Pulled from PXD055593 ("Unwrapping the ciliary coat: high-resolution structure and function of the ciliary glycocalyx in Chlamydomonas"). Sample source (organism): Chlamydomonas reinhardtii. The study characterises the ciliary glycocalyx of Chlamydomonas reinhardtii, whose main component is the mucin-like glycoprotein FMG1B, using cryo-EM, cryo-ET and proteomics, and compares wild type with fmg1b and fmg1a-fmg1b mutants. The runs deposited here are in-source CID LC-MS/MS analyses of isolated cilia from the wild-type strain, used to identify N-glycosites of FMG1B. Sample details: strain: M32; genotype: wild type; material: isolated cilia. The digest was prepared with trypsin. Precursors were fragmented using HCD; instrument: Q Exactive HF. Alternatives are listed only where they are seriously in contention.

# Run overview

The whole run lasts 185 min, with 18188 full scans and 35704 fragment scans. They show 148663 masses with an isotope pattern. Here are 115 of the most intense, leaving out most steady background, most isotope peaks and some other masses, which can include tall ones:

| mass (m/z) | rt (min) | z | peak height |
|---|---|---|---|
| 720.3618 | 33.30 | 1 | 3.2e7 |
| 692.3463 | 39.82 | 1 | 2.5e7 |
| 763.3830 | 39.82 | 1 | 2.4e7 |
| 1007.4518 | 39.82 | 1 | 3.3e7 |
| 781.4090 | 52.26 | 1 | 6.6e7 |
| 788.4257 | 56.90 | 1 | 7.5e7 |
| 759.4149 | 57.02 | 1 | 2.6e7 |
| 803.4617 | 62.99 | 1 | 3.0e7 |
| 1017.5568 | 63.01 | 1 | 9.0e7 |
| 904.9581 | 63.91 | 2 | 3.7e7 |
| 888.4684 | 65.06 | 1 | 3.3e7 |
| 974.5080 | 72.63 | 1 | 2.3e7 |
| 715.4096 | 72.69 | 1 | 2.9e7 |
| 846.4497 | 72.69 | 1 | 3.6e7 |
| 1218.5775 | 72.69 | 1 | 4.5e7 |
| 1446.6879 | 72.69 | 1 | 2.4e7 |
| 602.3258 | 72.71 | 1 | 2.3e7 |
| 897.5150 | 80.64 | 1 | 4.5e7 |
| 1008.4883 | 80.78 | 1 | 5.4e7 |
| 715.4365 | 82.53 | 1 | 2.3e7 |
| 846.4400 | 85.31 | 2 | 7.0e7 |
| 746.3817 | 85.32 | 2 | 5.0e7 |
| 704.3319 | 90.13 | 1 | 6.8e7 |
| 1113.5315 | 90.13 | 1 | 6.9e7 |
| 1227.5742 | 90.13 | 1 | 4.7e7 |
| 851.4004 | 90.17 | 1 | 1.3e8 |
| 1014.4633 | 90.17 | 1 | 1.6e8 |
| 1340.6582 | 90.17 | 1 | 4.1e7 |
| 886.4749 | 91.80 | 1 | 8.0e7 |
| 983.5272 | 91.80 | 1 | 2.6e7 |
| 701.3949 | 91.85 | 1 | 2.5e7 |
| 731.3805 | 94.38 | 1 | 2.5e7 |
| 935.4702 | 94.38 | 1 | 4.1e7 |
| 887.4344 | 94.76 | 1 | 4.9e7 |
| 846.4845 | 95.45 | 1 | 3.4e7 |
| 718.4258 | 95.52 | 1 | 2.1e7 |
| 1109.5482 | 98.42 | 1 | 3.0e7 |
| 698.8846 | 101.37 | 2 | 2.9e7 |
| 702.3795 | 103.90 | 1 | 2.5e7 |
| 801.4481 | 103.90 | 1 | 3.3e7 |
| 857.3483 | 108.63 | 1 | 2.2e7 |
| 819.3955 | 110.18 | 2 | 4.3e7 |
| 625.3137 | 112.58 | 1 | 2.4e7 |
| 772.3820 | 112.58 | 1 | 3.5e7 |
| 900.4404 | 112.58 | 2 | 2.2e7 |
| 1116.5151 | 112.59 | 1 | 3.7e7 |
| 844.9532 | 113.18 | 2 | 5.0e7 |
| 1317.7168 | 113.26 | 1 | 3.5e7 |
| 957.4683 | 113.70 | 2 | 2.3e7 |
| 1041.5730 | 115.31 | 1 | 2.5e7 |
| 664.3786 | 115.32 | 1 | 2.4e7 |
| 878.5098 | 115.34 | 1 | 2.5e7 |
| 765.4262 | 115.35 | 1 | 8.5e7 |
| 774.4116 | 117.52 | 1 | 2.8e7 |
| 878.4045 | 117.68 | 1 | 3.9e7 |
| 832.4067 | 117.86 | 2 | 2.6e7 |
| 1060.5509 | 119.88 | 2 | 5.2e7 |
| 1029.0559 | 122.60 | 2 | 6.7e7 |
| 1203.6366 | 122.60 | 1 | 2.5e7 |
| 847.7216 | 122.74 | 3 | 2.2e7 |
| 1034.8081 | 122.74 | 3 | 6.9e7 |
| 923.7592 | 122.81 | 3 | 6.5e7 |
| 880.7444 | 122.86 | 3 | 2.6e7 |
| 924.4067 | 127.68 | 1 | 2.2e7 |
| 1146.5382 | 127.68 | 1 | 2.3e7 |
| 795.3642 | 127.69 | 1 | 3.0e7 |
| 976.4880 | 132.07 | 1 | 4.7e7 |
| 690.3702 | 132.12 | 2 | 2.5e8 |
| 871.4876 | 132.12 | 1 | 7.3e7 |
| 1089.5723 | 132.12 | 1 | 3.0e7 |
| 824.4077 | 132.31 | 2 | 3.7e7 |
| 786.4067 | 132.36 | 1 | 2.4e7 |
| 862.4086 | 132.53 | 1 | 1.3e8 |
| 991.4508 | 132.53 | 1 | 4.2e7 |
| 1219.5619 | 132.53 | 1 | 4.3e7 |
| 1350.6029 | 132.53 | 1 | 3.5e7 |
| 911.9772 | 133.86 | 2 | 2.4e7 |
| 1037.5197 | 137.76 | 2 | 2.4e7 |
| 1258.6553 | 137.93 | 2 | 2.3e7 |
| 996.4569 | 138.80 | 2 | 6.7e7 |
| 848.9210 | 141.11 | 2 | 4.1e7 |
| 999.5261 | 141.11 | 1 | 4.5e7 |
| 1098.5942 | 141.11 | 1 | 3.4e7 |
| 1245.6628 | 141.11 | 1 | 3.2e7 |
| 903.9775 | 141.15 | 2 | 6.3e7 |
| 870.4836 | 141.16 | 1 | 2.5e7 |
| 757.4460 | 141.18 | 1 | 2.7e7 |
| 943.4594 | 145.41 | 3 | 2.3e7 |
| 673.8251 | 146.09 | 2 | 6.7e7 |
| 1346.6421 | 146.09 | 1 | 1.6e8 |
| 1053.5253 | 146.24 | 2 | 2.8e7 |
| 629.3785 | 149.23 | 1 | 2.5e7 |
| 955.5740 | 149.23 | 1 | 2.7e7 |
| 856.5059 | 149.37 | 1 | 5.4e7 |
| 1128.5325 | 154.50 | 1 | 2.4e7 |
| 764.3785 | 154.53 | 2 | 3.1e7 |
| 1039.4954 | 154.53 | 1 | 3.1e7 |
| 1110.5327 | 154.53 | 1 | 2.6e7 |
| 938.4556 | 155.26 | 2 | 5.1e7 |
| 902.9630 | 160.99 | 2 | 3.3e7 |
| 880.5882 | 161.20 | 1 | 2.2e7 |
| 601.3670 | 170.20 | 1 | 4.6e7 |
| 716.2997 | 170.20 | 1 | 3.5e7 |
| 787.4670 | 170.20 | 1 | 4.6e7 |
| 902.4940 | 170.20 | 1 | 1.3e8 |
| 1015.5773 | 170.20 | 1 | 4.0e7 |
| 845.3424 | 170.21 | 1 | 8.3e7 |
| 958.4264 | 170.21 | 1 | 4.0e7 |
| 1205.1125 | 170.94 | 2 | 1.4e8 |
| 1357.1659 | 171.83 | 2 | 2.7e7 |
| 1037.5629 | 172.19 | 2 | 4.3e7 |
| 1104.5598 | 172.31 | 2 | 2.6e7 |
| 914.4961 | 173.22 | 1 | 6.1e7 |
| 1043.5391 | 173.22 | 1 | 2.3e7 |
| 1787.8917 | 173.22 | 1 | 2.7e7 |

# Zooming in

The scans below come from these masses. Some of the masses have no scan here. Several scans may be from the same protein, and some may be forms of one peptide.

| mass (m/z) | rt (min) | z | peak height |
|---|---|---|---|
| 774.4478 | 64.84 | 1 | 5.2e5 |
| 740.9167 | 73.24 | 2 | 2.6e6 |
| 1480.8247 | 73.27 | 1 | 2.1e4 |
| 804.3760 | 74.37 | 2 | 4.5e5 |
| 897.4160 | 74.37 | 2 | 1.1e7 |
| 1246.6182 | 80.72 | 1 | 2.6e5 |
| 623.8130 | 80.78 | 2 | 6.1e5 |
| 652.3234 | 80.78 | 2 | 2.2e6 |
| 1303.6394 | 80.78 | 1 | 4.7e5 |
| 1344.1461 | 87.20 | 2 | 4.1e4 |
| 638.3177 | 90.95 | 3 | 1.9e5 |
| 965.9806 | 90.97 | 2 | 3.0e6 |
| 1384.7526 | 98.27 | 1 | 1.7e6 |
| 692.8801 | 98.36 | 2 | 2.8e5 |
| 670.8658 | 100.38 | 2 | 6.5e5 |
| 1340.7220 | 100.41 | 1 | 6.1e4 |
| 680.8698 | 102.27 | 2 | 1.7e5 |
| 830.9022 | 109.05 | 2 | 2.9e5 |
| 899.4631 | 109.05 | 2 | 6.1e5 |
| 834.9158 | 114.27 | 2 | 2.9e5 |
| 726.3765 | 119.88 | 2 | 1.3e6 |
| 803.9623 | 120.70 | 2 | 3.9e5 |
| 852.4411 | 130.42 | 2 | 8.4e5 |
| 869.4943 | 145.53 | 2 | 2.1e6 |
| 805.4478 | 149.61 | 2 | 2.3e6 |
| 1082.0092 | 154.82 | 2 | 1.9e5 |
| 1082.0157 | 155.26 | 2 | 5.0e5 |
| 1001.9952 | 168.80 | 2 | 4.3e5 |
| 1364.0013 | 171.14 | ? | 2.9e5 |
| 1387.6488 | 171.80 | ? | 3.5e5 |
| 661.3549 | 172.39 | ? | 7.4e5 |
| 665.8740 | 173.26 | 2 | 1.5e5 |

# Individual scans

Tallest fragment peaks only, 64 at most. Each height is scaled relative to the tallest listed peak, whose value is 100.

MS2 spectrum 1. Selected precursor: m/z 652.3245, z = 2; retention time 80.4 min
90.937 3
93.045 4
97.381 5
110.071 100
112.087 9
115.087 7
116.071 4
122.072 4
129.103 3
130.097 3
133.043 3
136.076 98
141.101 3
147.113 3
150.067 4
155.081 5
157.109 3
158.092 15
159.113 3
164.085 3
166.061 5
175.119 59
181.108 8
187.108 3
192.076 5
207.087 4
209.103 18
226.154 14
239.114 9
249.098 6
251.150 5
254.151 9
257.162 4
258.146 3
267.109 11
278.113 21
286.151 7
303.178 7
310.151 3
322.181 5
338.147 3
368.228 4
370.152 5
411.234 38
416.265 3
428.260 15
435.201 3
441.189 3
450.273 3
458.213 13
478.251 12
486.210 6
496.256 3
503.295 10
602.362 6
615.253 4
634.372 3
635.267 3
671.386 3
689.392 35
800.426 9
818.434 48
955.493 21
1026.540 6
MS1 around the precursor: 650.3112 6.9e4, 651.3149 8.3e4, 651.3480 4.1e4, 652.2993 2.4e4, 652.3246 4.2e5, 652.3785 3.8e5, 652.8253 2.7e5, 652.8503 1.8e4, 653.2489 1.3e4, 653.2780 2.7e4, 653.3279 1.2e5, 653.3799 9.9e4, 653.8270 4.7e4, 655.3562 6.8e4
Annotated peaks:
mz,ion
175.119,y1 +R
303.178,y3 +GA
416.265,y4 +L
503.295,y5 +S
602.362,y6 +V
689.392,y7 +S
818.434,y8 +E
955.493,y9 +H
478.251,y9^2+
1026.540,y10 +A
278.113,b3 +GGY
486.210,b5 +AH
615.253,b6 +E
157.109,y1-H2O
158.092,y1-NH3
286.151,y3-NH3
671.386,y7-H2O
800.426,y8-H2O
458.213,a5
159.113,int SV-CO
181.108,int AH-CO
187.108,int SV
209.103,int AH
239.114,int HE-CO
249.098,int HE-H2O
258.146,int SLG
267.109,int HE
338.147,int AHE
110.071,H immonium
112.087,R-NH3 immonium
136.076,Y immonium
Potential peptides: {"GGYAHESVSLGAR": "secure, 99%"}

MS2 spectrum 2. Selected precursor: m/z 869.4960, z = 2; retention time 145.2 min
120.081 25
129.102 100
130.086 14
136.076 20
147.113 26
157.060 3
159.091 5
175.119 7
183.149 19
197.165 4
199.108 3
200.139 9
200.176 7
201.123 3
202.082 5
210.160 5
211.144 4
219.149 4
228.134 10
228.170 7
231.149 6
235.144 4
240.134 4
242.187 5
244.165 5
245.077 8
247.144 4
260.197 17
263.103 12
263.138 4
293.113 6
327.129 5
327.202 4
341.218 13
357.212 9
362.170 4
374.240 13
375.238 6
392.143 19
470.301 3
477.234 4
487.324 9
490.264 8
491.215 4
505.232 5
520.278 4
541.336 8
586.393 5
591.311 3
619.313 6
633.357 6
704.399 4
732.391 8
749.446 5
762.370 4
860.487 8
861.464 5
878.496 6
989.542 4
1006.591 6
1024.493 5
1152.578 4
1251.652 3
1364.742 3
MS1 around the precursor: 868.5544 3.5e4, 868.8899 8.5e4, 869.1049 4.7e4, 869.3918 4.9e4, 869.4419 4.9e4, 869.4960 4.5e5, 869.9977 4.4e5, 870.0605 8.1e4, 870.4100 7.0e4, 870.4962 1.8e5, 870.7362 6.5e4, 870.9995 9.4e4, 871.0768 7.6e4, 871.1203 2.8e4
Annotated peaks:
mz,ion
147.113,y1 +K
260.197,y2 +L
374.240,y3 +N
487.324,y4 +L
586.393,y5 +V
749.446,y6 +Y
878.496,y7 +E
1006.591,y8 +K
228.170,b2 +KV
375.238,b3 +F
490.264,b4 +D
619.313,b5 +E
732.391,b6 +I
860.487,b7 +K
1152.578,b9 +EY
1251.652,b10 +V
1364.742,b11 +L
129.102,y1-H2O
130.086,y1-NH3
242.187,y2-H2O
357.212,y3-NH3
470.301,y4-NH3
861.464,y7-NH3
210.160,b2-H2O
211.144,b2-NH3
200.176,a2
591.311,a5
704.399,a6
200.139,int LN-CO
219.149,int VF-CO
228.134,int LN
235.144,int YV-CO
245.077,int DE
247.144,int VF
263.103,int FD
263.138,int YV
293.113,int EY
327.202,int VLN
341.218,int LNL
362.170,int VFD
392.143,int FDE
491.215,int VFDE
505.232,int FDEI
520.278,int KEYV
120.081,F immonium
136.076,Y immonium
Potential peptides: {"KVFDEIKEYVLNLK": "secure, 99%"}

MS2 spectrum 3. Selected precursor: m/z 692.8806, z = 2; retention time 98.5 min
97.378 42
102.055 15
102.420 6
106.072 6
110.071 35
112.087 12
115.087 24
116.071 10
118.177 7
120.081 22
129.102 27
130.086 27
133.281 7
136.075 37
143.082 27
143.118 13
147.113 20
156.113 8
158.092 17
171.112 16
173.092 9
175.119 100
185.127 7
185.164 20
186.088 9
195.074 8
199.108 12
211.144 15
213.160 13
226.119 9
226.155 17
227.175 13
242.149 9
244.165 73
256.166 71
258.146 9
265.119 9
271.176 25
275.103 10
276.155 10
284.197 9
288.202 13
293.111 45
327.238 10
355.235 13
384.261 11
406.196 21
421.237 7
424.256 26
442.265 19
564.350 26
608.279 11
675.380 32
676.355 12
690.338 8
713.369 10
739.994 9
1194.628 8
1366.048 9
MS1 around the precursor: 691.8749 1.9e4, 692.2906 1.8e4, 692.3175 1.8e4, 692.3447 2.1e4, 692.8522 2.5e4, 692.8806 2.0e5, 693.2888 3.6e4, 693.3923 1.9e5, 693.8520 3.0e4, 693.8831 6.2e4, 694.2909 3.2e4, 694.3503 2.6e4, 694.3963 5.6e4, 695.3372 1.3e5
Annotated peaks:
mz,ion
147.113,y1 +K
244.165,y2 +P
442.265,y4 +PT
143.082,b2 +AA
256.166,b3 +L
355.235,b4 +V
129.102,y1-H2O
130.086,y1-NH3
226.155,y2-H2O
424.256,y4-H2O
115.087,a2
327.238,a4
284.197,int ALV
102.055,E immonium
Potential peptides: {"AALVVSMAAEPTPK": "secure, 99%"}

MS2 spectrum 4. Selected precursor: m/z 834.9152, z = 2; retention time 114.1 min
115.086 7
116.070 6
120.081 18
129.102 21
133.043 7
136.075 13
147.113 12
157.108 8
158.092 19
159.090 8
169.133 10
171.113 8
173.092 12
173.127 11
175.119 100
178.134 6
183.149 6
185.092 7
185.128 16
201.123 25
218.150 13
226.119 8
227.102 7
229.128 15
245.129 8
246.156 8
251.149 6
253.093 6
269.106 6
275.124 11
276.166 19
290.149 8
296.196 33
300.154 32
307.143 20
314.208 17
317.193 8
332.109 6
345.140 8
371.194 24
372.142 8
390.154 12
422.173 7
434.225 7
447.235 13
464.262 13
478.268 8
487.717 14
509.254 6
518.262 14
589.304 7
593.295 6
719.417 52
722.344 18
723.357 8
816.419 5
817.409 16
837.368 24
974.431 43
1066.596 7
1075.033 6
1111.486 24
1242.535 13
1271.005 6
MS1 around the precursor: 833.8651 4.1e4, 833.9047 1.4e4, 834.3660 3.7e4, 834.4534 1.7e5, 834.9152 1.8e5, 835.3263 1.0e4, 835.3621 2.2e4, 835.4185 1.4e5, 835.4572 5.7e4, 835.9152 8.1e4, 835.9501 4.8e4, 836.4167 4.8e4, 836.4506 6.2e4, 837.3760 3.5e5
Annotated peaks:
mz,ion
175.119,y1 +R
246.156,y2 +A
317.193,y3 +A
464.262,y4 +F
593.295,y5 +E
722.344,y6 +E
837.368,y7 +D
974.431,y8 +H
487.717,y8^2+
1111.486,y9 +H
1242.535,y10 +M
201.123,b2 +LS
314.208,b3 +I
157.108,y1-H2O
158.092,y1-NH3
229.128,y2-NH3
447.235,y4-NH3
296.196,b3-H2O
173.127,a2
245.129,int LM
253.093,int HD
269.106,int MH
275.124,int HH
290.149,int FAA
390.154,int HHD
120.081,F immonium
Potential peptides: {"LSILMHHDEEFAAR": "secure, 99%"}

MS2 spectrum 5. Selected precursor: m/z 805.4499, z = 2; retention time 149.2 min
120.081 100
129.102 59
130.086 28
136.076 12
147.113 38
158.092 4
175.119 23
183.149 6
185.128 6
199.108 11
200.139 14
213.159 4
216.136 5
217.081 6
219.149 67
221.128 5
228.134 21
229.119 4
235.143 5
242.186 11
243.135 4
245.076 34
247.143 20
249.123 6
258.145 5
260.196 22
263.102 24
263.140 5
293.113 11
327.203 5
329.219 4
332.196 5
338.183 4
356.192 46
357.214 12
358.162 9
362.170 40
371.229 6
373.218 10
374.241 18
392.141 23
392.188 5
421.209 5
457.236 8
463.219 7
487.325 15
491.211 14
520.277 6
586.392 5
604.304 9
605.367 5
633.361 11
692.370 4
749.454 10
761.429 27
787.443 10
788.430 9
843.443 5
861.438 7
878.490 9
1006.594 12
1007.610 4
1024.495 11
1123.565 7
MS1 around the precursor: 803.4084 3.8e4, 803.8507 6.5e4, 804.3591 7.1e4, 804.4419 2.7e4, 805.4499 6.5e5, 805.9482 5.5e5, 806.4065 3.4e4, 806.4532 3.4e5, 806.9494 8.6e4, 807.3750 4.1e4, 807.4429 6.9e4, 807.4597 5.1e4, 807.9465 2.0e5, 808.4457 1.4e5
Relative to scan 2, this peptide measures about 128.09 Da lighter. Recurring here: that scan's y1, y2, y3, y4, y5, y6, y7 and y8. Moved by the same mass: scan 2's b3 to 247.143 (b2 here), b4 to 362.170 (b3 here), b5 to 491.211 (b4 here), b6 to 604.304 (b5 here), b9 to 1024.495 (b8 here).
Annotated peaks:
mz,ion
147.113,y1 +K
260.196,y2 +L
374.241,y3 +N
487.325,y4 +L
586.392,y5 +V
749.454,y6 +Y
878.490,y7 +E
1006.594,y8 +K
247.143,b2 +VF
362.170,b3 +D
491.211,b4 +E
604.304,b5 +I
861.438,b7 +KE
1024.495,b8 +Y
1123.565,b9 +V
129.102,y1-H2O
130.086,y1-NH3
242.186,y2-H2O
357.214,y3-NH3
219.149,a2
463.219,a4
200.139,int LN-CO
213.159,int VL
217.081,int DE-CO
228.134,int LN
235.143,int YV-CO
243.135,int EI
245.076,int DE
258.145,int KE
263.102,int FD
263.140,int YV
293.113,int EY
327.203,int VLN
358.162,int DEI
371.229,int EIK
421.209,int KEY
520.277,int KEYV
120.081,F immonium
136.076,Y immonium
Potential peptides: {"VFDEIKEYVLNLK": "secure, 99%"}

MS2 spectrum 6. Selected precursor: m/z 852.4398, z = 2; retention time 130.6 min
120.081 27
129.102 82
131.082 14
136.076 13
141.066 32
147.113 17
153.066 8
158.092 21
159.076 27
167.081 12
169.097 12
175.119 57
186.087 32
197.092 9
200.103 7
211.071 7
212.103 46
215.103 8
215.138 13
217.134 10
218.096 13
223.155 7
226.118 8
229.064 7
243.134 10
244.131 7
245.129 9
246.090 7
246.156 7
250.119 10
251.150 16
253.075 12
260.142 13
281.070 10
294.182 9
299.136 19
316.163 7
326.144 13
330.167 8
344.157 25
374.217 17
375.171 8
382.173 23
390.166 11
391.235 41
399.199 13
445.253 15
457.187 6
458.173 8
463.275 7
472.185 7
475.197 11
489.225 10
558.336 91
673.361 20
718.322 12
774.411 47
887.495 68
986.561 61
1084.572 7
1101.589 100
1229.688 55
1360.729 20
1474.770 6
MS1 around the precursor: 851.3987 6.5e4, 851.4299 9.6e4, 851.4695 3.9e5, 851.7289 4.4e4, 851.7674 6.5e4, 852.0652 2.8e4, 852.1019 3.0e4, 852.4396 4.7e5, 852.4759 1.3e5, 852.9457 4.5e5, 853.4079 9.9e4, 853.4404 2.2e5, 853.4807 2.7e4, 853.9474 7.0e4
Annotated peaks:
mz,ion
175.119,y1 +R
246.156,y2 +A
374.217,y4 +GA
445.253,y5 +A
558.336,y6 +L
673.361,y7 +D
774.411,y8 +T
887.495,y9 +L
986.561,y10 +V
1101.589,y11 +D
1229.688,y12 +K
1360.729,y13 +M
1474.770,y14 +N
159.076,b2 +GT
344.157,b4 +AN
475.197,b5 +M
718.322,b7 +KD
158.092,y1-NH3
1084.572,y11-NH3
141.066,b2-H2O
212.103,b3-H2O
326.144,b4-H2O
457.187,b5-H2O
458.173,b5-NH3
131.082,a2
316.163,a4
186.087,int AN
200.103,int AGA
215.103,int DV
215.138,int LT
218.096,int NM-CO
244.131,int KD
246.090,int NM
260.142,int MK
330.167,int LTD
375.171,int MKD
Potential peptides: {"GTANMKDVLTDLAGAAR": "secure, 99%"}

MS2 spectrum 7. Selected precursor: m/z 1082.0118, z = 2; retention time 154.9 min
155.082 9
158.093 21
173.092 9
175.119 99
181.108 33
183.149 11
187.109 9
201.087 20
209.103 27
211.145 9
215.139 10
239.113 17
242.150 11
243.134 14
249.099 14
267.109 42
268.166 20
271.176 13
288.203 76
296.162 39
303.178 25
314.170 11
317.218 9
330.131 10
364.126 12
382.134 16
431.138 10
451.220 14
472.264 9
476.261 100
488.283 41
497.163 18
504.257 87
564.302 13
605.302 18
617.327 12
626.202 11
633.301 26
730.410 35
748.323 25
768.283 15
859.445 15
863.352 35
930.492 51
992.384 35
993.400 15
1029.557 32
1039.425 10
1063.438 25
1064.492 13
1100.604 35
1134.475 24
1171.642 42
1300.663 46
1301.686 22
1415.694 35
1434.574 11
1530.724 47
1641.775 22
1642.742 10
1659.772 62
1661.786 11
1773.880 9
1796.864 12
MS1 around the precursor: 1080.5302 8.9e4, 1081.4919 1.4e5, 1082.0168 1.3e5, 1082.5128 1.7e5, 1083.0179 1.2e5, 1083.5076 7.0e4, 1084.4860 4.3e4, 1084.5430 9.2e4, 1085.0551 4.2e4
Annotated peaks:
mz,ion
175.119,y1 +R
288.203,y2 +L
488.283,y4 +AE
617.327,y5 +E
730.410,y6 +L
859.445,y7 +E
930.492,y8 +A
1029.557,y9 +V
1100.604,y10 +A
1171.642,y11 +A
1300.663,y12 +E
1415.694,y13 +D
1530.724,y14 +D
1659.772,y15 +E
1796.864,y16 +H
296.162,b3 +(pyro)-QLA
504.257,b5 +AH
633.301,b6 +E
748.323,b7 +D
863.352,b8 +D
992.384,b9 +E
1063.438,b10 +A
1134.475,b11 +A
158.093,y1-NH3
271.176,y2-NH3
1641.775,y15-H2O
1642.742,y15-NH3
268.166,a3
476.261,a5
605.302,a6
173.092,int EA-CO
181.108,int AH-CO
201.087,int EA
209.103,int AH
215.139,int EL-CO
239.113,int HE-CO
242.150,int AAV
243.134,int EL
249.099,int HE-H2O
267.109,int HE
314.170,int AEL
330.131,int EAE
364.126,int HED-H2O
382.134,int HED
431.138,int DDEA
497.163,int HEDD
Potential peptides: {"(pyro)-QLAAHEDDEAAVAELEAELR": "secure, 99%"}

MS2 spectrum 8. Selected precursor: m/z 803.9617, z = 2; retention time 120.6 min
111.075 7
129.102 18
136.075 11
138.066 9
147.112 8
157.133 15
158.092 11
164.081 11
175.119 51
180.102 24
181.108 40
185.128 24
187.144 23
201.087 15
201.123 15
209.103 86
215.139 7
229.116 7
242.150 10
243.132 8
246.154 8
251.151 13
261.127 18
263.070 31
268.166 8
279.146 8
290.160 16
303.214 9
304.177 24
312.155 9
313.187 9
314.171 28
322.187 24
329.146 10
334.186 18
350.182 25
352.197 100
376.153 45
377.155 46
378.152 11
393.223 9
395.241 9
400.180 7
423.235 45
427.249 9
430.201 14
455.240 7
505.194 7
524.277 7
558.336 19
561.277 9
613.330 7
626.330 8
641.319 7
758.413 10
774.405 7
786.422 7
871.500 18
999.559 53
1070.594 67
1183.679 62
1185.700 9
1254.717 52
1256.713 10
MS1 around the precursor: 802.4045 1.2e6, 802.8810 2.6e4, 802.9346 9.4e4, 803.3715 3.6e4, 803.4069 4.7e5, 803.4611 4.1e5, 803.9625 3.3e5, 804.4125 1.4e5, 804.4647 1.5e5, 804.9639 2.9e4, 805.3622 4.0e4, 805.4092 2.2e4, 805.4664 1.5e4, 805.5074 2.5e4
Annotated peaks:
mz,ion
175.119,y1 +R
246.154,y2 +A
558.336,y5 +QAL
758.413,y7 +AE
871.500,y8 +L
999.559,y10 +GA
1070.594,y11 +A
1183.679,y12 +L
1254.717,y13 +A
215.139,b2 +TL
352.197,b3 +H
423.235,b4 +A
158.092,y1-NH3
427.249,y8-H2O^2+
334.186,b3-H2O
187.144,a2
395.241,a4
157.133,int AL-CO
181.108,int HA-CO
185.128,int AL
201.087,int AE
209.103,int HA
242.150,int LAG
251.151,int LH
313.187,int QAL
314.171,int LAE
322.187,int LHA
329.146,int AEQ
393.223,int HALA
400.180,int AEQA
Potential peptides: {"TLHALAGALAEQALAR isolated at M+1": "secure, 99%"}

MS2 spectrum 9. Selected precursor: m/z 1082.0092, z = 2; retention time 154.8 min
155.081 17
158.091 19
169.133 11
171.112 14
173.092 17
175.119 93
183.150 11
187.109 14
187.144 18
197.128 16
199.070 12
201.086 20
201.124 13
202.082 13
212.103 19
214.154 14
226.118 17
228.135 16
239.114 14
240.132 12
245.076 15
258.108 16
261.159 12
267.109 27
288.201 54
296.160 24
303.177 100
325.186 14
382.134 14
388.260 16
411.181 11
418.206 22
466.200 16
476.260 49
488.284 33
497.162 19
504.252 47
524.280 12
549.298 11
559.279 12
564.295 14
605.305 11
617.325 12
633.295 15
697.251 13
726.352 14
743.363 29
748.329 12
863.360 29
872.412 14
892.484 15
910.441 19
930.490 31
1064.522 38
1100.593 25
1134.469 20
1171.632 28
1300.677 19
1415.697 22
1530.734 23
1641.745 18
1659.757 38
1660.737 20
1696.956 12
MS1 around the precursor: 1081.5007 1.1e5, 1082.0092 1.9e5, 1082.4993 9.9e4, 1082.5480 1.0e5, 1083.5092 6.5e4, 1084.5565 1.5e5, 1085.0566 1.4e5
The same precursor as scan 7 and at about the same time. The peaks in common include that scan's y5, y8, y10, y11, y12, y13, y14 and y15.
Annotated peaks:
mz,ion
175.119,y1 +R
288.201,y2 +L
488.284,y4 +AE
617.325,y5 +E
930.490,y8 +AEL
1100.593,y10 +AV
1171.632,y11 +A
1300.677,y12 +E
1415.697,y13 +D
1530.734,y14 +D
1659.757,y15 +E
296.160,b3 +(pyro)-QLA
504.252,b5 +AH
633.295,b6 +E
748.329,b7 +D
863.360,b8 +D
1134.469,b11 +EAA
158.091,y1-NH3
1641.745,y15-H2O
197.128,a2
476.260,a5
605.305,a6
171.112,int AV
173.092,int EA-CO
201.086,int EA
239.114,int HE-CO
245.076,int ED
267.109,int HE
382.134,int HED
497.162,int HEDD
Potential peptides: {"(pyro)-QLAAHEDDEAAVAELEAELR": "secure, 99%"}

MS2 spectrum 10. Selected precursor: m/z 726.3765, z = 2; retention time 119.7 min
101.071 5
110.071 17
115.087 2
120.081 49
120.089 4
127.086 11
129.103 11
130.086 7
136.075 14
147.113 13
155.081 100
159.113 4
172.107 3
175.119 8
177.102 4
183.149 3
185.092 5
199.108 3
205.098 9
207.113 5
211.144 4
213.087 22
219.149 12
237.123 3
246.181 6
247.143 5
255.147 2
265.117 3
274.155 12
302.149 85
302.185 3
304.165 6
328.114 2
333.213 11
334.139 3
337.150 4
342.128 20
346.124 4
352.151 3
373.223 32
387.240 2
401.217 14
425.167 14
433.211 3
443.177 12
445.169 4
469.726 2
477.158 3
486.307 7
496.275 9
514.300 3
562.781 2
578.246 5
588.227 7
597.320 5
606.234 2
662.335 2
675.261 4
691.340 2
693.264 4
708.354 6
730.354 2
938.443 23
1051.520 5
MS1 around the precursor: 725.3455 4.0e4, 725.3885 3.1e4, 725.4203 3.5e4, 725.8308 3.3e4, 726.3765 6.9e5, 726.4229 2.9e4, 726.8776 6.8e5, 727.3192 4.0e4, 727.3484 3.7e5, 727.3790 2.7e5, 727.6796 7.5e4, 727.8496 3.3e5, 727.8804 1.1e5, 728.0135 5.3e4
Annotated peaks:
mz,ion
147.113,y1 +K
246.181,y2 +V
333.213,y3 +S
496.275,y4 +Y
597.320,y5 +T
938.443,y8 +PDE
469.726,y8^2+
1051.520,y9 +L
155.081,b2 +PG
302.149,b3 +F
401.217,b4 +V
514.300,b5 +L
129.103,y1-H2O
130.086,y1-NH3
708.354,y6-H2O
127.086,a2
274.155,a3
373.223,a4
486.307,a5
177.102,int GF-CO
183.149,int LP-CO
185.092,int PD-CO
205.098,int GF
211.144,int LP
213.087,int PD
219.149,int FV-CO
237.123,int TY-CO
247.143,int FV
265.117,int TY
304.165,int GFV
328.114,int DET-H2O
334.139,int TYS-H2O
342.128,int PDE
346.124,int DET
352.151,int TYS
443.177,int PDET
120.081,F immonium
136.075,Y immonium
Potential peptides: {"PGFVLPDETYSVK": "secure, 99%"}

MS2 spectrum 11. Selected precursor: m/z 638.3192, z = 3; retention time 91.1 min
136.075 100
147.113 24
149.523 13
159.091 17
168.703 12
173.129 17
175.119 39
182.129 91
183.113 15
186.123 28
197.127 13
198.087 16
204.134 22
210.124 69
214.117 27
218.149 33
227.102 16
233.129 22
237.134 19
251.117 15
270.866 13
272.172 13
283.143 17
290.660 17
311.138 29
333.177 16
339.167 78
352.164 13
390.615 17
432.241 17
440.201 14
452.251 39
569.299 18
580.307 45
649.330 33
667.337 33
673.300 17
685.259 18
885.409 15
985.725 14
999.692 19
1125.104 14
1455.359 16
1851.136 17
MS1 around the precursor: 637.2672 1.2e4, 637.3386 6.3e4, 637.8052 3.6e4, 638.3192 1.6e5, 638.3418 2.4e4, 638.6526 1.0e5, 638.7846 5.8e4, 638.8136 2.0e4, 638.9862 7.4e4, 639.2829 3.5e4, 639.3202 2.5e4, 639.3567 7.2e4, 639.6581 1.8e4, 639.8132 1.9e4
Annotated peaks:
mz,ion
147.113,y1 +K
218.149,y2 +A
333.177,y3 +D
432.241,y4 +V
569.299,y5 +H
667.337,b6
210.124,b2-H2O
339.167,b3-H2O
452.251,b4-H2O
580.307,b5-H2O
649.330,b6-H2O
183.113,int S(-h2o)L
198.087,int QS(-h2o)
237.134,int HV
136.075,Y immonium
Potential peptides: {"QVELQS(-h2o)LQDTGYHVDAK": "uncertain, 40%", "QVE(-h2o)LQSLQDTGYHVDAK": "outside chance, 25%", "QVELQSLQD(-h2o)TGYHVDAK": "outside chance, 10%", "QVELQSLQDT(-h2o)GYHVDAK": "outside chance, 10%"}

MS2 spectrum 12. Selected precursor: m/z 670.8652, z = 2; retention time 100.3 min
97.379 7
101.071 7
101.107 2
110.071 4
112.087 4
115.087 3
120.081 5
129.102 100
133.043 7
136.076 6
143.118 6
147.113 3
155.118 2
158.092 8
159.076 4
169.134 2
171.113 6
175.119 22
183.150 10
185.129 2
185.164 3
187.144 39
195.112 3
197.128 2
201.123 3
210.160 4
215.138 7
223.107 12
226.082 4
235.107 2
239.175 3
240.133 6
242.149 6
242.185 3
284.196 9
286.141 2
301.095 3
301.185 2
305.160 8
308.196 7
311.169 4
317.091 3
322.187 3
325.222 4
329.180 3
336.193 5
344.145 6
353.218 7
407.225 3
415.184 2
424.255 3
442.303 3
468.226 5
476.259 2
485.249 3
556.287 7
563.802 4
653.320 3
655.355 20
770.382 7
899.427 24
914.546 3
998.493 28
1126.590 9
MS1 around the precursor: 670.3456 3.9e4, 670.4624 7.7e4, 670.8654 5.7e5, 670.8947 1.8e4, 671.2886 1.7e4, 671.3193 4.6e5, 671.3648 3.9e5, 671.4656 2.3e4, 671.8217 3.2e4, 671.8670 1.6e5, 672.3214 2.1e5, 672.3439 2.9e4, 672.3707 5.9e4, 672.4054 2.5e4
Annotated peaks:
mz,ion
175.119,y1 +R
322.187,y2 +F
485.249,y3 +Y
556.287,y4 +A
655.355,y5 +V
770.382,y6 +D
899.427,y7 +E
998.493,y8 +V
1126.590,y9 +K
563.802,y9^2+
215.138,b2 +TL
442.303,b4 +KV
158.092,y1-NH3
305.160,y2-NH3
468.226,y3-NH3
197.128,b2-H2O
325.222,b3-H2O
187.144,a2
143.118,int VA-CO
171.113,int VA
235.107,int AY
242.185,int LK
286.141,int DVA
344.145,int VED
415.184,int EDVA
101.107,K immonium
112.087,R-NH3 immonium
120.081,F immonium
136.076,Y immonium
Potential peptides: {"TLKVEDVAYFR": "secure, 99%"}

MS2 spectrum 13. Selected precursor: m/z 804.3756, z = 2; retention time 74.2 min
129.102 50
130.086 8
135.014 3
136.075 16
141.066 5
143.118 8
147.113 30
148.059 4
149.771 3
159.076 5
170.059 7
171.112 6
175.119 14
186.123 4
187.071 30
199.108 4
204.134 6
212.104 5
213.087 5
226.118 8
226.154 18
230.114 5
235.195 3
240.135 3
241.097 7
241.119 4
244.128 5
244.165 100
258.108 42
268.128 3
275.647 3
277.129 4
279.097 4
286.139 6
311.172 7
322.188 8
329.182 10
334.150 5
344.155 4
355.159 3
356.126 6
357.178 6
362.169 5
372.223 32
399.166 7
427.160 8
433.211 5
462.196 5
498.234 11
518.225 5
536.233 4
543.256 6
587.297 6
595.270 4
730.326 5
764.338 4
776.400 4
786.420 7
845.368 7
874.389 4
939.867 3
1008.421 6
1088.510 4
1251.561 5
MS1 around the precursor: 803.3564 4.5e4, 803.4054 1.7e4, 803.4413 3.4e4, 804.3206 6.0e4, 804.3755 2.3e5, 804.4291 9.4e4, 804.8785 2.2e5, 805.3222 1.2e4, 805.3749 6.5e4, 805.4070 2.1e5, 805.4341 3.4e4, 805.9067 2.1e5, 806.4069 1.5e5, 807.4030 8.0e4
Annotated peaks:
mz,ion
147.113,y1 +K
244.165,y2 +P
587.297,y5 +VED
1088.510,y9
1251.561,y10 +Y
187.071,b2 +AD
258.108,b3 +A
357.178,b4 +V
129.102,y1-H2O
130.086,y1-NH3
226.154,y2-H2O
874.389,b8-H2O
159.076,a2
230.114,a3
329.182,a4
143.118,int AV-CO
171.112,int AV
213.087,int DP
244.128,int DK
279.097,int YD
286.139,int DAV
536.233,int YDKE
136.075,Y immonium
Potential peptides: {"ADAVYDKEEVEDPK": "secure, 99%"}

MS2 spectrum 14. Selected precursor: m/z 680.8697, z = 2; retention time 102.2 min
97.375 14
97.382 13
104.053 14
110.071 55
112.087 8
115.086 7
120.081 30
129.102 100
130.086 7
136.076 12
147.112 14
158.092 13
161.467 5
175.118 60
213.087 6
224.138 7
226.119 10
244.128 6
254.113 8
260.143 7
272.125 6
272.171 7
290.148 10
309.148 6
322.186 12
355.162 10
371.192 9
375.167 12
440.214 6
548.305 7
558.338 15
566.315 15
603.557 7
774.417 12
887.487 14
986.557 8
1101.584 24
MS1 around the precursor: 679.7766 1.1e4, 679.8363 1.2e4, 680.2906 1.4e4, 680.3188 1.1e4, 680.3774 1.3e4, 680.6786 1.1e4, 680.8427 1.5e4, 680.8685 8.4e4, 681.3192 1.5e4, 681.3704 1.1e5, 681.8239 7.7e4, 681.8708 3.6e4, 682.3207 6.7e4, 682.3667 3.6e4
Compared with scan 6, this peptide measures about 343.14 Da lighter. Recurring here: that scan's y1, y6, y8, y9, y10 and y11.
Annotated peaks:
mz,ion
175.118,y1 +R
558.338,y6
774.417,y8 +TD
887.487,y9 +L
986.557,y10 +V
1101.584,y11 +D
260.143,b2 +MK
375.167,b3 +D
158.092,y1-NH3
104.053,M immonium
112.087,R-NH3 immonium
Potential peptides: {"MKDVLTDLAGAAR": "secure, 99%"}

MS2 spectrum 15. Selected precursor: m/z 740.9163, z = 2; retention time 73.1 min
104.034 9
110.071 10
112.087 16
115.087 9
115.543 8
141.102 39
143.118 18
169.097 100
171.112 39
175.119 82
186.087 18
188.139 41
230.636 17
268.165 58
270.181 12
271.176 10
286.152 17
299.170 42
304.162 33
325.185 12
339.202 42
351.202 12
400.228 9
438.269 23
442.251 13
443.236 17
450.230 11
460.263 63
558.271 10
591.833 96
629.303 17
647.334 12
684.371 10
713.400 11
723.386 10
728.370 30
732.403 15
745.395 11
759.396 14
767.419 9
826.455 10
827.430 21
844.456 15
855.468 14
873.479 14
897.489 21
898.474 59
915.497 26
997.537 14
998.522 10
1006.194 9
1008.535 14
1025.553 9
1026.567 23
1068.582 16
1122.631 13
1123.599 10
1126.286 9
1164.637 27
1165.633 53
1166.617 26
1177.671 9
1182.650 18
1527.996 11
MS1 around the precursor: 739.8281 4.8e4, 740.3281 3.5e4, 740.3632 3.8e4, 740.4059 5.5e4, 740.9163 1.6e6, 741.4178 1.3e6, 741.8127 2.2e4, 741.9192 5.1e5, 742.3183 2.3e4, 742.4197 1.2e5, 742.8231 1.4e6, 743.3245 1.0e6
Annotated peaks:
mz,ion
175.119,y1 +R
304.162,y2 +E
460.263,y3 +R
745.395,y6 +VAD
844.456,y7 +V
915.497,y8 +A
1182.650,y11 +PAV
591.833,y11^2+
684.371,y13^2+ +GQ
171.112,b2 +LG
299.170,b3 +Q
1177.671,b12
286.152,y2-H2O
442.251,y3-H2O
443.236,y3-NH3
558.271,y4-NH3
629.303,y5-NH3
728.370,y6-NH3
826.455,y7-H2O
827.430,y7-NH3
897.489,y8-H2O
898.474,y8-NH3
997.537,y9-NH3
1068.582,y10-NH3
1164.637,y11-H2O
1165.633,y11-NH3
450.230,b5-NH3
143.118,a2
271.176,a3
732.403,parent-NH3^2+
141.102,int PA-CO
169.097,int PA
186.087,int GQ
268.165,int PAV
270.181,int VAV
339.202,int PAVA
438.269,int PAVAV
112.087,R-NH3 immonium
Potential peptides: {"LGQPAVAVVADRER": "secure, 99%"}

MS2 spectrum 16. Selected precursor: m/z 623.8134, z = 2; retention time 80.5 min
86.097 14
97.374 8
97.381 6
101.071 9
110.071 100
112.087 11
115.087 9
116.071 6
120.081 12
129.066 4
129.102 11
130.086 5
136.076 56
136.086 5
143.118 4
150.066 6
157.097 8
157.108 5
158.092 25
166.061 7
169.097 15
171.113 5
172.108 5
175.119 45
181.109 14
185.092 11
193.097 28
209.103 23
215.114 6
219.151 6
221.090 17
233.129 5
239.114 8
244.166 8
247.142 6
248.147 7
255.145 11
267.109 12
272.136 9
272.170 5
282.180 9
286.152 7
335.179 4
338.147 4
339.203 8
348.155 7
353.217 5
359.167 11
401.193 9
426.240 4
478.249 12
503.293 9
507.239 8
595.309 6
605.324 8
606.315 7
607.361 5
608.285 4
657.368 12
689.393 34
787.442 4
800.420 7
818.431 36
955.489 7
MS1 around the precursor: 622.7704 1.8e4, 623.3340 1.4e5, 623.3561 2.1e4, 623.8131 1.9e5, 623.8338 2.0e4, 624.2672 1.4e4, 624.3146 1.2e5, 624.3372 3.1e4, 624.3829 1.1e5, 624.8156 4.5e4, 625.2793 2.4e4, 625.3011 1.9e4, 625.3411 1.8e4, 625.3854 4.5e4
Compared with scan 1, the neutral mass is about 57.02 Da lighter. The two peak together, so the shorter may have broken off the longer in the ion source. Recurring here: scan 1's y1, y5, y7, y8, y9 and y9^2+. Moved by the same mass: scan 1's b3 to 221.090 (b2 here).
Annotated peaks:
mz,ion
175.119,y1 +R
503.293,y5
689.393,y7 +SV
818.431,y8 +E
955.489,y9 +H
478.249,y9^2+
595.309,y11^2+ +YA
221.090,b2 +GY
157.108,y1-H2O
158.092,y1-NH3
286.152,y3-NH3
800.420,y8-H2O
193.097,a2
101.071,int GA-CO
129.066,int GA
143.118,int LG-CO
171.113,int LG
181.109,int AH-CO
209.103,int AH
239.114,int HE-CO
267.109,int HE
338.147,int AHE
86.097,L/I immonium
110.071,H immonium
112.087,R-NH3 immonium
136.076,Y immonium
Potential peptides: {"GYAHESVSLGAR": "secure, 99%"}

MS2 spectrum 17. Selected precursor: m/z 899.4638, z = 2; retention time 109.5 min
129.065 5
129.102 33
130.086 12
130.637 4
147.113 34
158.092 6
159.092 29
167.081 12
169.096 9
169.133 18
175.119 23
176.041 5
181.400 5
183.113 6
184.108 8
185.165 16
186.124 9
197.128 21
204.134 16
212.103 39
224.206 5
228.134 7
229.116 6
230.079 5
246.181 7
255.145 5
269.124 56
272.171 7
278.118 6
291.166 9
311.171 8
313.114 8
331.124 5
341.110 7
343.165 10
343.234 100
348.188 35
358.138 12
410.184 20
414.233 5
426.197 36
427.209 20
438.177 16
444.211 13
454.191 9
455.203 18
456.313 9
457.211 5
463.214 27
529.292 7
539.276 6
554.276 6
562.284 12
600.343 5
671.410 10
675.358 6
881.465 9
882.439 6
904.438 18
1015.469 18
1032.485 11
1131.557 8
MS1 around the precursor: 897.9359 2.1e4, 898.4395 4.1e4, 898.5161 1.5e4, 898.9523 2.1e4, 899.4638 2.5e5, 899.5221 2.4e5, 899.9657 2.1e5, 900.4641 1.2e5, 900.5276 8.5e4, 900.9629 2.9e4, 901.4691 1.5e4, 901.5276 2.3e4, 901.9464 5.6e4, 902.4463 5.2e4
Annotated peaks:
mz,ion
147.113,y1 +K
204.134,y2 +G
291.166,y3 +S
348.188,y4 +G
463.214,y5 +D
562.284,y6 +V
904.438,y10
1131.557,y12 +VQ
129.102,y1-H2O
130.086,y1-NH3
186.124,y2-H2O
444.211,y10-NH3^2+
1015.469,y11-NH3
185.165,a2
230.079,int GGD
269.124,int PNG
311.171,int VPN
358.138,int QGGD
455.203,int PNGW
554.276,int PNGWV
159.092,W immonium
Potential peptides: {"IVPNGWVQGGDIVDGSGK": "secure, 99%"}

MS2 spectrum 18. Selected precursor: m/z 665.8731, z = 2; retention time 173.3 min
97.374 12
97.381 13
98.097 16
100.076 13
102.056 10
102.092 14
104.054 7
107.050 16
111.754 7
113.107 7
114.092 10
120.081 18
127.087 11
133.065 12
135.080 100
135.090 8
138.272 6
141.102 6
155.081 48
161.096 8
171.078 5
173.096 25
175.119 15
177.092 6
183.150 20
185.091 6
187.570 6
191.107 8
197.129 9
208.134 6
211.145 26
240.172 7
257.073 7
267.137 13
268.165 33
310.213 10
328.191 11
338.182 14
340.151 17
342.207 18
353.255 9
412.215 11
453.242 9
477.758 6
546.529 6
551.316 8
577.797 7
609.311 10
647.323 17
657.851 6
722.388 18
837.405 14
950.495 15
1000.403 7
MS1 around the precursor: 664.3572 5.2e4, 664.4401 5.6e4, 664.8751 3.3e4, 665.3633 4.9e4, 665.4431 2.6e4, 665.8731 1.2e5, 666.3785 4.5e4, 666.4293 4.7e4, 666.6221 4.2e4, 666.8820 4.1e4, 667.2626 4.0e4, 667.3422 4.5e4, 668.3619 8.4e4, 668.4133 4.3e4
Annotated peaks:
mz,ion
175.119,y1 +R
338.182,y2 +Y
722.388,y6
837.405,y7 +D
950.495,y8 +L
155.081,b2 +PG
268.165,b3 +L
127.087,a2
240.172,a3
102.056,E immonium
Potential peptides: {"PGLLLDIAAEYR": "secure, 99%"}

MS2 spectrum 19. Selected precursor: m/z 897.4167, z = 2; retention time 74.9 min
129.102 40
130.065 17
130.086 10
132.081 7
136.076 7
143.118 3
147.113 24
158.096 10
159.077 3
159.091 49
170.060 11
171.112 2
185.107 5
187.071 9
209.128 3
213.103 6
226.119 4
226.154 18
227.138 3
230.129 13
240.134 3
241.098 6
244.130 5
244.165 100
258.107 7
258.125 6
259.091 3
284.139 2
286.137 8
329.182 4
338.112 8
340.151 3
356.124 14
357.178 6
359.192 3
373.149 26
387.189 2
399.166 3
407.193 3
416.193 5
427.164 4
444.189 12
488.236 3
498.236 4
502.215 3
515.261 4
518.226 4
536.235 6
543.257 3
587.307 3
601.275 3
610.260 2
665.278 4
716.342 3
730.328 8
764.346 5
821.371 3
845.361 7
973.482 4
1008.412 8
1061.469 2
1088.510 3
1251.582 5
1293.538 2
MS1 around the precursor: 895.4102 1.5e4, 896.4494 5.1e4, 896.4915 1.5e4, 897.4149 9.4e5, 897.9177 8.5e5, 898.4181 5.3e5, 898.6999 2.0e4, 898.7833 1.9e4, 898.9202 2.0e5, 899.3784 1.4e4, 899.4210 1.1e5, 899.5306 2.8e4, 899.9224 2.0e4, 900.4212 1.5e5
Relative to scan 13, the neutral mass is about 186.08 Da heavier. The two peak together, so the shorter may have broken off the longer in the ion source. The peaks in common include scan 13's y1, y2, y5, y9 and y10. Moved by the same mass: scan 13's b2 to 373.149 (b3 here), b3 to 444.189 (b4 here), b4 to 543.257 (b5 here).
Annotated peaks:
mz,ion
147.113,y1 +K
244.165,y2 +P
359.192,y3 +D
488.236,y4 +E
587.307,y5 +V
716.342,y6 +E
973.482,y8 +KE
1088.510,y9 +D
1251.582,y10 +Y
258.125,b2 +WA
373.149,b3 +D
444.189,b4 +A
543.257,b5 +V
129.102,y1-H2O
130.086,y1-NH3
226.154,y2-H2O
227.138,y2-NH3
1061.469,b9-NH3
230.129,a2
416.193,a4
515.261,a5
143.118,int AV-CO
159.077,int AD-CO
171.112,int AV
187.071,int AD
244.130,int DK
258.107,int ADA
259.091,int EE
286.137,int DAV
357.178,int ADAV
387.189,int KEE
407.193,int YDK
502.215,int DKEE
536.235,int YDKE
136.076,Y immonium
159.091,W immonium
Potential peptides: {"WADAVYDKEEVEDPK": "secure, 99%"}

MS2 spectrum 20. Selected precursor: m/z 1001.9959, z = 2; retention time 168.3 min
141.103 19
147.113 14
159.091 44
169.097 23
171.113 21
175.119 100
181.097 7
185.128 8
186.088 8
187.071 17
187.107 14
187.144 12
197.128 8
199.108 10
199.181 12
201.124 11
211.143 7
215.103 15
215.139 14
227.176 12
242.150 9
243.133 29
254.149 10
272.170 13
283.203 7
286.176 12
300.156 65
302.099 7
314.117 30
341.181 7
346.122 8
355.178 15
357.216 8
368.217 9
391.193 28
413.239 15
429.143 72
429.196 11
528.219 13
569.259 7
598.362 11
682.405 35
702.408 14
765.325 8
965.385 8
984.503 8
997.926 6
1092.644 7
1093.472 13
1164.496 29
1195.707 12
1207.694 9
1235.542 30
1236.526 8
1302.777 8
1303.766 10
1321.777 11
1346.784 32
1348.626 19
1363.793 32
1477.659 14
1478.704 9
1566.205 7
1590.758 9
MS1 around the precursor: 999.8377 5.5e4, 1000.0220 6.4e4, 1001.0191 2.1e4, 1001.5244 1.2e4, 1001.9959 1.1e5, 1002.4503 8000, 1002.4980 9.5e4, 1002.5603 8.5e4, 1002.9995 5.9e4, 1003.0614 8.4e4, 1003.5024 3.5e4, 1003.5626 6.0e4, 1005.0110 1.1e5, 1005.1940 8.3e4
Annotated peaks:
mz,ion
175.119,y1 +R
391.193,y3 +TD
765.325,y7
965.385,y9 +AE
1093.472,y10 +Q
1164.496,y11 +A
1235.542,y12 +A
1348.626,y13 +L
1477.659,y14 +E
1590.758,y15 +L
171.113,b2 +LG
300.156,b3 +E
413.239,b4 +L
Potential peptides: {"LGELLELAAQAEAMGDTDR": "secure, 99%"}

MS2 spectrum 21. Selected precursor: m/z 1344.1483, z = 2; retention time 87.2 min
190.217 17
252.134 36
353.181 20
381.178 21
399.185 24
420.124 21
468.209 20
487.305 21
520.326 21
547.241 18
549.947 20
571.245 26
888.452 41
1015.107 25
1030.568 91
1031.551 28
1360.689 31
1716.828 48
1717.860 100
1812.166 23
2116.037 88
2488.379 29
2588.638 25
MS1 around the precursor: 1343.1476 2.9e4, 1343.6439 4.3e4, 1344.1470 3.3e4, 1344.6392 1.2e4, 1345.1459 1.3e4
Annotated peaks:
mz,ion
487.305,y4
888.452,y9
1360.689,y15
1716.828,y19
571.245,b8
399.185,int PATE
Potential peptides: {"AGGN(deam)GGGVPATEPSTASAGSVAGSAGELQAR isolated at M+2": "uncertain, 60%"}

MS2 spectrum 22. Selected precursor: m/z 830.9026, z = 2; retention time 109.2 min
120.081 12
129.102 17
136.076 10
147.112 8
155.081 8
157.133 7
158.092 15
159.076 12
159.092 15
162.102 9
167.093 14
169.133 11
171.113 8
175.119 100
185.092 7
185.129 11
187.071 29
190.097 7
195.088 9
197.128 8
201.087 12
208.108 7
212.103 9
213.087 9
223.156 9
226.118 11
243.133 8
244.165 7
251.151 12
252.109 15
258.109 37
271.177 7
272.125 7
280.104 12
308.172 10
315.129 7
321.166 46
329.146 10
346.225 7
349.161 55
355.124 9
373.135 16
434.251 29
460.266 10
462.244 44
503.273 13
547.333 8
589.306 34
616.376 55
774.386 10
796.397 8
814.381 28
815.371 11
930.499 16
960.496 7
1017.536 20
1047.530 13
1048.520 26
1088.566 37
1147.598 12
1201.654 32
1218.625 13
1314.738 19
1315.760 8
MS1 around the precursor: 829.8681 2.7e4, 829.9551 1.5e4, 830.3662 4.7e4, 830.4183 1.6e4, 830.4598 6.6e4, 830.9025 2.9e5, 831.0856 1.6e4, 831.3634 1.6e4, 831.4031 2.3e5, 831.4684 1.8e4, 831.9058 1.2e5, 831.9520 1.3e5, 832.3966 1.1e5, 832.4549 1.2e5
Annotated peaks:
mz,ion
175.119,y1 +R
503.273,y4 +AAW
774.386,y7 +AAE
960.496,y9 +SV
1047.530,y10 +S
187.071,b2 +AD
258.109,b3 +A
315.129,b4 +G
158.092,y1-NH3
159.076,a2
272.125,int AAE
329.146,int AGEA
373.135,int DAGE
159.092,W immonium
Potential peptides: {"ADAGEAVSSVAAEAAWR": "secure, 99%"}

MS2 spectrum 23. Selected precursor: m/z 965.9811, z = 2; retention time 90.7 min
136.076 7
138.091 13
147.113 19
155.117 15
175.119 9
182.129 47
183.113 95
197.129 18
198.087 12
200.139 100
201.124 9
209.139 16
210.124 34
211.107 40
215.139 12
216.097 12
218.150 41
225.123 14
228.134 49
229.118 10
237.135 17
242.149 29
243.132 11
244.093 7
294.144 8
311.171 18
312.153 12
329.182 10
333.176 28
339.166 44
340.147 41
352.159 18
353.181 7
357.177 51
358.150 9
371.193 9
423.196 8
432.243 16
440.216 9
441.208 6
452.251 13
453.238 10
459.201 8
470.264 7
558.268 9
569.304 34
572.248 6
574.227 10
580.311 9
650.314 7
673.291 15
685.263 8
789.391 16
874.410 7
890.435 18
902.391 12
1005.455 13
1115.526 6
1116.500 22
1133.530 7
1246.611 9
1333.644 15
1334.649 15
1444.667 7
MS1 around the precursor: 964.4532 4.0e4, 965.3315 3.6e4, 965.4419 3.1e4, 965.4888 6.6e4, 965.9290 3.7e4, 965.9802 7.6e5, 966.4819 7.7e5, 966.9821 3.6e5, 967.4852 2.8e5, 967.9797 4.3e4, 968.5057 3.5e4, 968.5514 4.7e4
Annotated peaks:
mz,ion
147.113,y1 +K
218.150,y2 +A
333.176,y3 +D
432.243,y4 +V
569.304,y5 +H
789.391,y7 +GY
890.435,y8 +T
1005.455,y9 +D
1133.530,y10 +Q
1246.611,y11 +L
1333.644,y12 +S
228.134,b2 +QV
357.177,b3 +E
470.264,b4 +L
201.124,y2-NH3
1115.526,y10-H2O
1116.500,y10-NH3
558.268,y10-H2O^2+
1444.667,y13-NH3
210.124,b2-H2O
211.107,b2-NH3
339.166,b3-H2O
340.147,b3-NH3
452.251,b4-H2O
453.238,b4-NH3
580.311,b5-H2O
200.139,a2
329.182,a3
198.087,int QS-H2O
209.139,int HV-CO
215.139,int EL-CO
216.097,int QS
225.123,int EL-H2O
229.118,int VE
237.135,int HV
242.149,int LQ
243.132,int EL
244.093,int QD
352.159,int HVD
353.181,int ELQ-H2O
358.150,int GYH
371.193,int ELQ
423.196,int HVDA
459.201,int TGYH
136.076,Y immonium
1334.649,y12 iso1
Potential peptides: {"QVELQSLQDTGYHVDAK": "secure, 99%"}

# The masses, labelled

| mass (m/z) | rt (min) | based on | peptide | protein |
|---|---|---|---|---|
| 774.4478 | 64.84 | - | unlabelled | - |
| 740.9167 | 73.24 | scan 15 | LGQPAVAVVADRER | Fungal lipase-type domain-containing protein (A0A2K3DE56) |
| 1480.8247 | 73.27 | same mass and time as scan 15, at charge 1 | LGQPAVAVVADRER | Fungal lipase-type domain-containing protein (A0A2K3DE56) |
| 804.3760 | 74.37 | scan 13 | ADAVYDKEEVEDPK | Fungal lipase-type domain-containing protein (A0A2K3DE56) |
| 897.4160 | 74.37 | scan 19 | WADAVYDKEEVEDPK | Fungal lipase-type domain-containing protein (A0A2K3DE56) |
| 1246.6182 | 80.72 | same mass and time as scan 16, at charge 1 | GYAHESVSLGAR | Fungal lipase-type domain-containing protein (A0A2K3DE56) |
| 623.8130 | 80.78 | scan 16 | GYAHESVSLGAR | Fungal lipase-type domain-containing protein (A0A2K3DE56) |
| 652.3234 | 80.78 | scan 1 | GGYAHESVSLGAR | Fungal lipase-type domain-containing protein (A0A2K3DE56) |
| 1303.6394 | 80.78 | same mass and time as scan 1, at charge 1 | GGYAHESVSLGAR | Fungal lipase-type domain-containing protein (A0A2K3DE56) |
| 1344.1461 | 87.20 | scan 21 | AGGN(deam)GGGVPATEPSTASAGSVAGSAGELQAR isolated at M+2 (uncertain) | CFAP70, if the peptide is right |
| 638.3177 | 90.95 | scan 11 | QVELQS(-h2o)LQDTGYHVDAK (site uncertain) | Fungal lipase-type domain-containing protein (A0A2K3DE56) |
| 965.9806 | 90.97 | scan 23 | QVELQSLQDTGYHVDAK | Fungal lipase-type domain-containing protein (A0A2K3DE56) |
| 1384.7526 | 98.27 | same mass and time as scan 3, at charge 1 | AALVVSMAAEPTPK | Fungal lipase-type domain-containing protein (A0A2K3DE56) |
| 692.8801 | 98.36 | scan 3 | AALVVSMAAEPTPK | Fungal lipase-type domain-containing protein (A0A2K3DE56) |
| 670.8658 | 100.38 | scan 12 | TLKVEDVAYFR | Fungal lipase-type domain-containing protein (A0A2K3DE56) |
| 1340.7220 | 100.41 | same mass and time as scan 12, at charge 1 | TLKVEDVAYFR | Fungal lipase-type domain-containing protein (A0A2K3DE56) |
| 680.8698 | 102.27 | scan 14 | MKDVLTDLAGAAR | Fungal lipase-type domain-containing protein (A0A2K3DE56) |
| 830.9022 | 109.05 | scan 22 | ADAGEAVSSVAAEAAWR | CFAP70 |
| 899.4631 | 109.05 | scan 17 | IVPNGWVQGGDIVDGSGK | Peptidyl-prolyl cis-trans isomerase (A8I2U9) |
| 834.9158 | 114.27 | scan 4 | LSILMHHDEEFAAR | Fungal lipase-type domain-containing protein (A0A2K3DE56) |
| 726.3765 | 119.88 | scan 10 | PGFVLPDETYSVK | Peptidyl-prolyl cis-trans isomerase (A8I2U9) |
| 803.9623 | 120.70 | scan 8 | TLHALAGALAEQALAR isolated at M+1 | CFAP70 |
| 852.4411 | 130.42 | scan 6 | GTANMKDVLTDLAGAAR | Fungal lipase-type domain-containing protein (A0A2K3DE56) |
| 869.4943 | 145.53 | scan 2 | KVFDEIKEYVLNLK | Fungal lipase-type domain-containing protein (A0A2K3DE56) |
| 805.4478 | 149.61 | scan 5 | VFDEIKEYVLNLK | Fungal lipase-type domain-containing protein (A0A2K3DE56) |
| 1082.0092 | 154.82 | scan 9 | (pyro)-QLAAHEDDEAAVAELEAELR | CFAP70 |
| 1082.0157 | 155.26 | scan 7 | (pyro)-QLAAHEDDEAAVAELEAELR | CFAP70 |
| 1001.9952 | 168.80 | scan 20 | LGELLELAAQAEAMGDTDR | CFAP70 |
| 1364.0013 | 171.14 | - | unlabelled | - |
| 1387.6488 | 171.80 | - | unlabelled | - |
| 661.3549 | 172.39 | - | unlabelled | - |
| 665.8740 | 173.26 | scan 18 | PGLLLDIAAEYR | CFAP70 |

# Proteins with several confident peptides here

- Scans 1, 2, 3, 4, 5, 6, 11, 12, 13, 14, 15, 16, 19 and 23: 13 peptides of Fungal lipase-type domain-containing protein (CHLRE_09g390615v5, A0A2K3DE56). These scans cover residues 117-173, 178-191, 200-216, 220-246 and 269-282 of its 483 residues.
- Scans 7, 8, 9, 18, 20 and 22: 5 peptides of Cilia- and flagella-associated protein 70 (CFAP70, A8ITV9). These scans cover residues 550-568, 789-804, 831-847, 1019-1030 and 1082-1101 of its 1104 residues. Scan 21 may belong here too.
- Scans 10 and 17: 2 peptides of Peptidyl-prolyl cis-trans isomerase (CHLRE_02g114700v5, A8I2U9). These scans cover residues 67-84 and 87-99 of its 181 residues.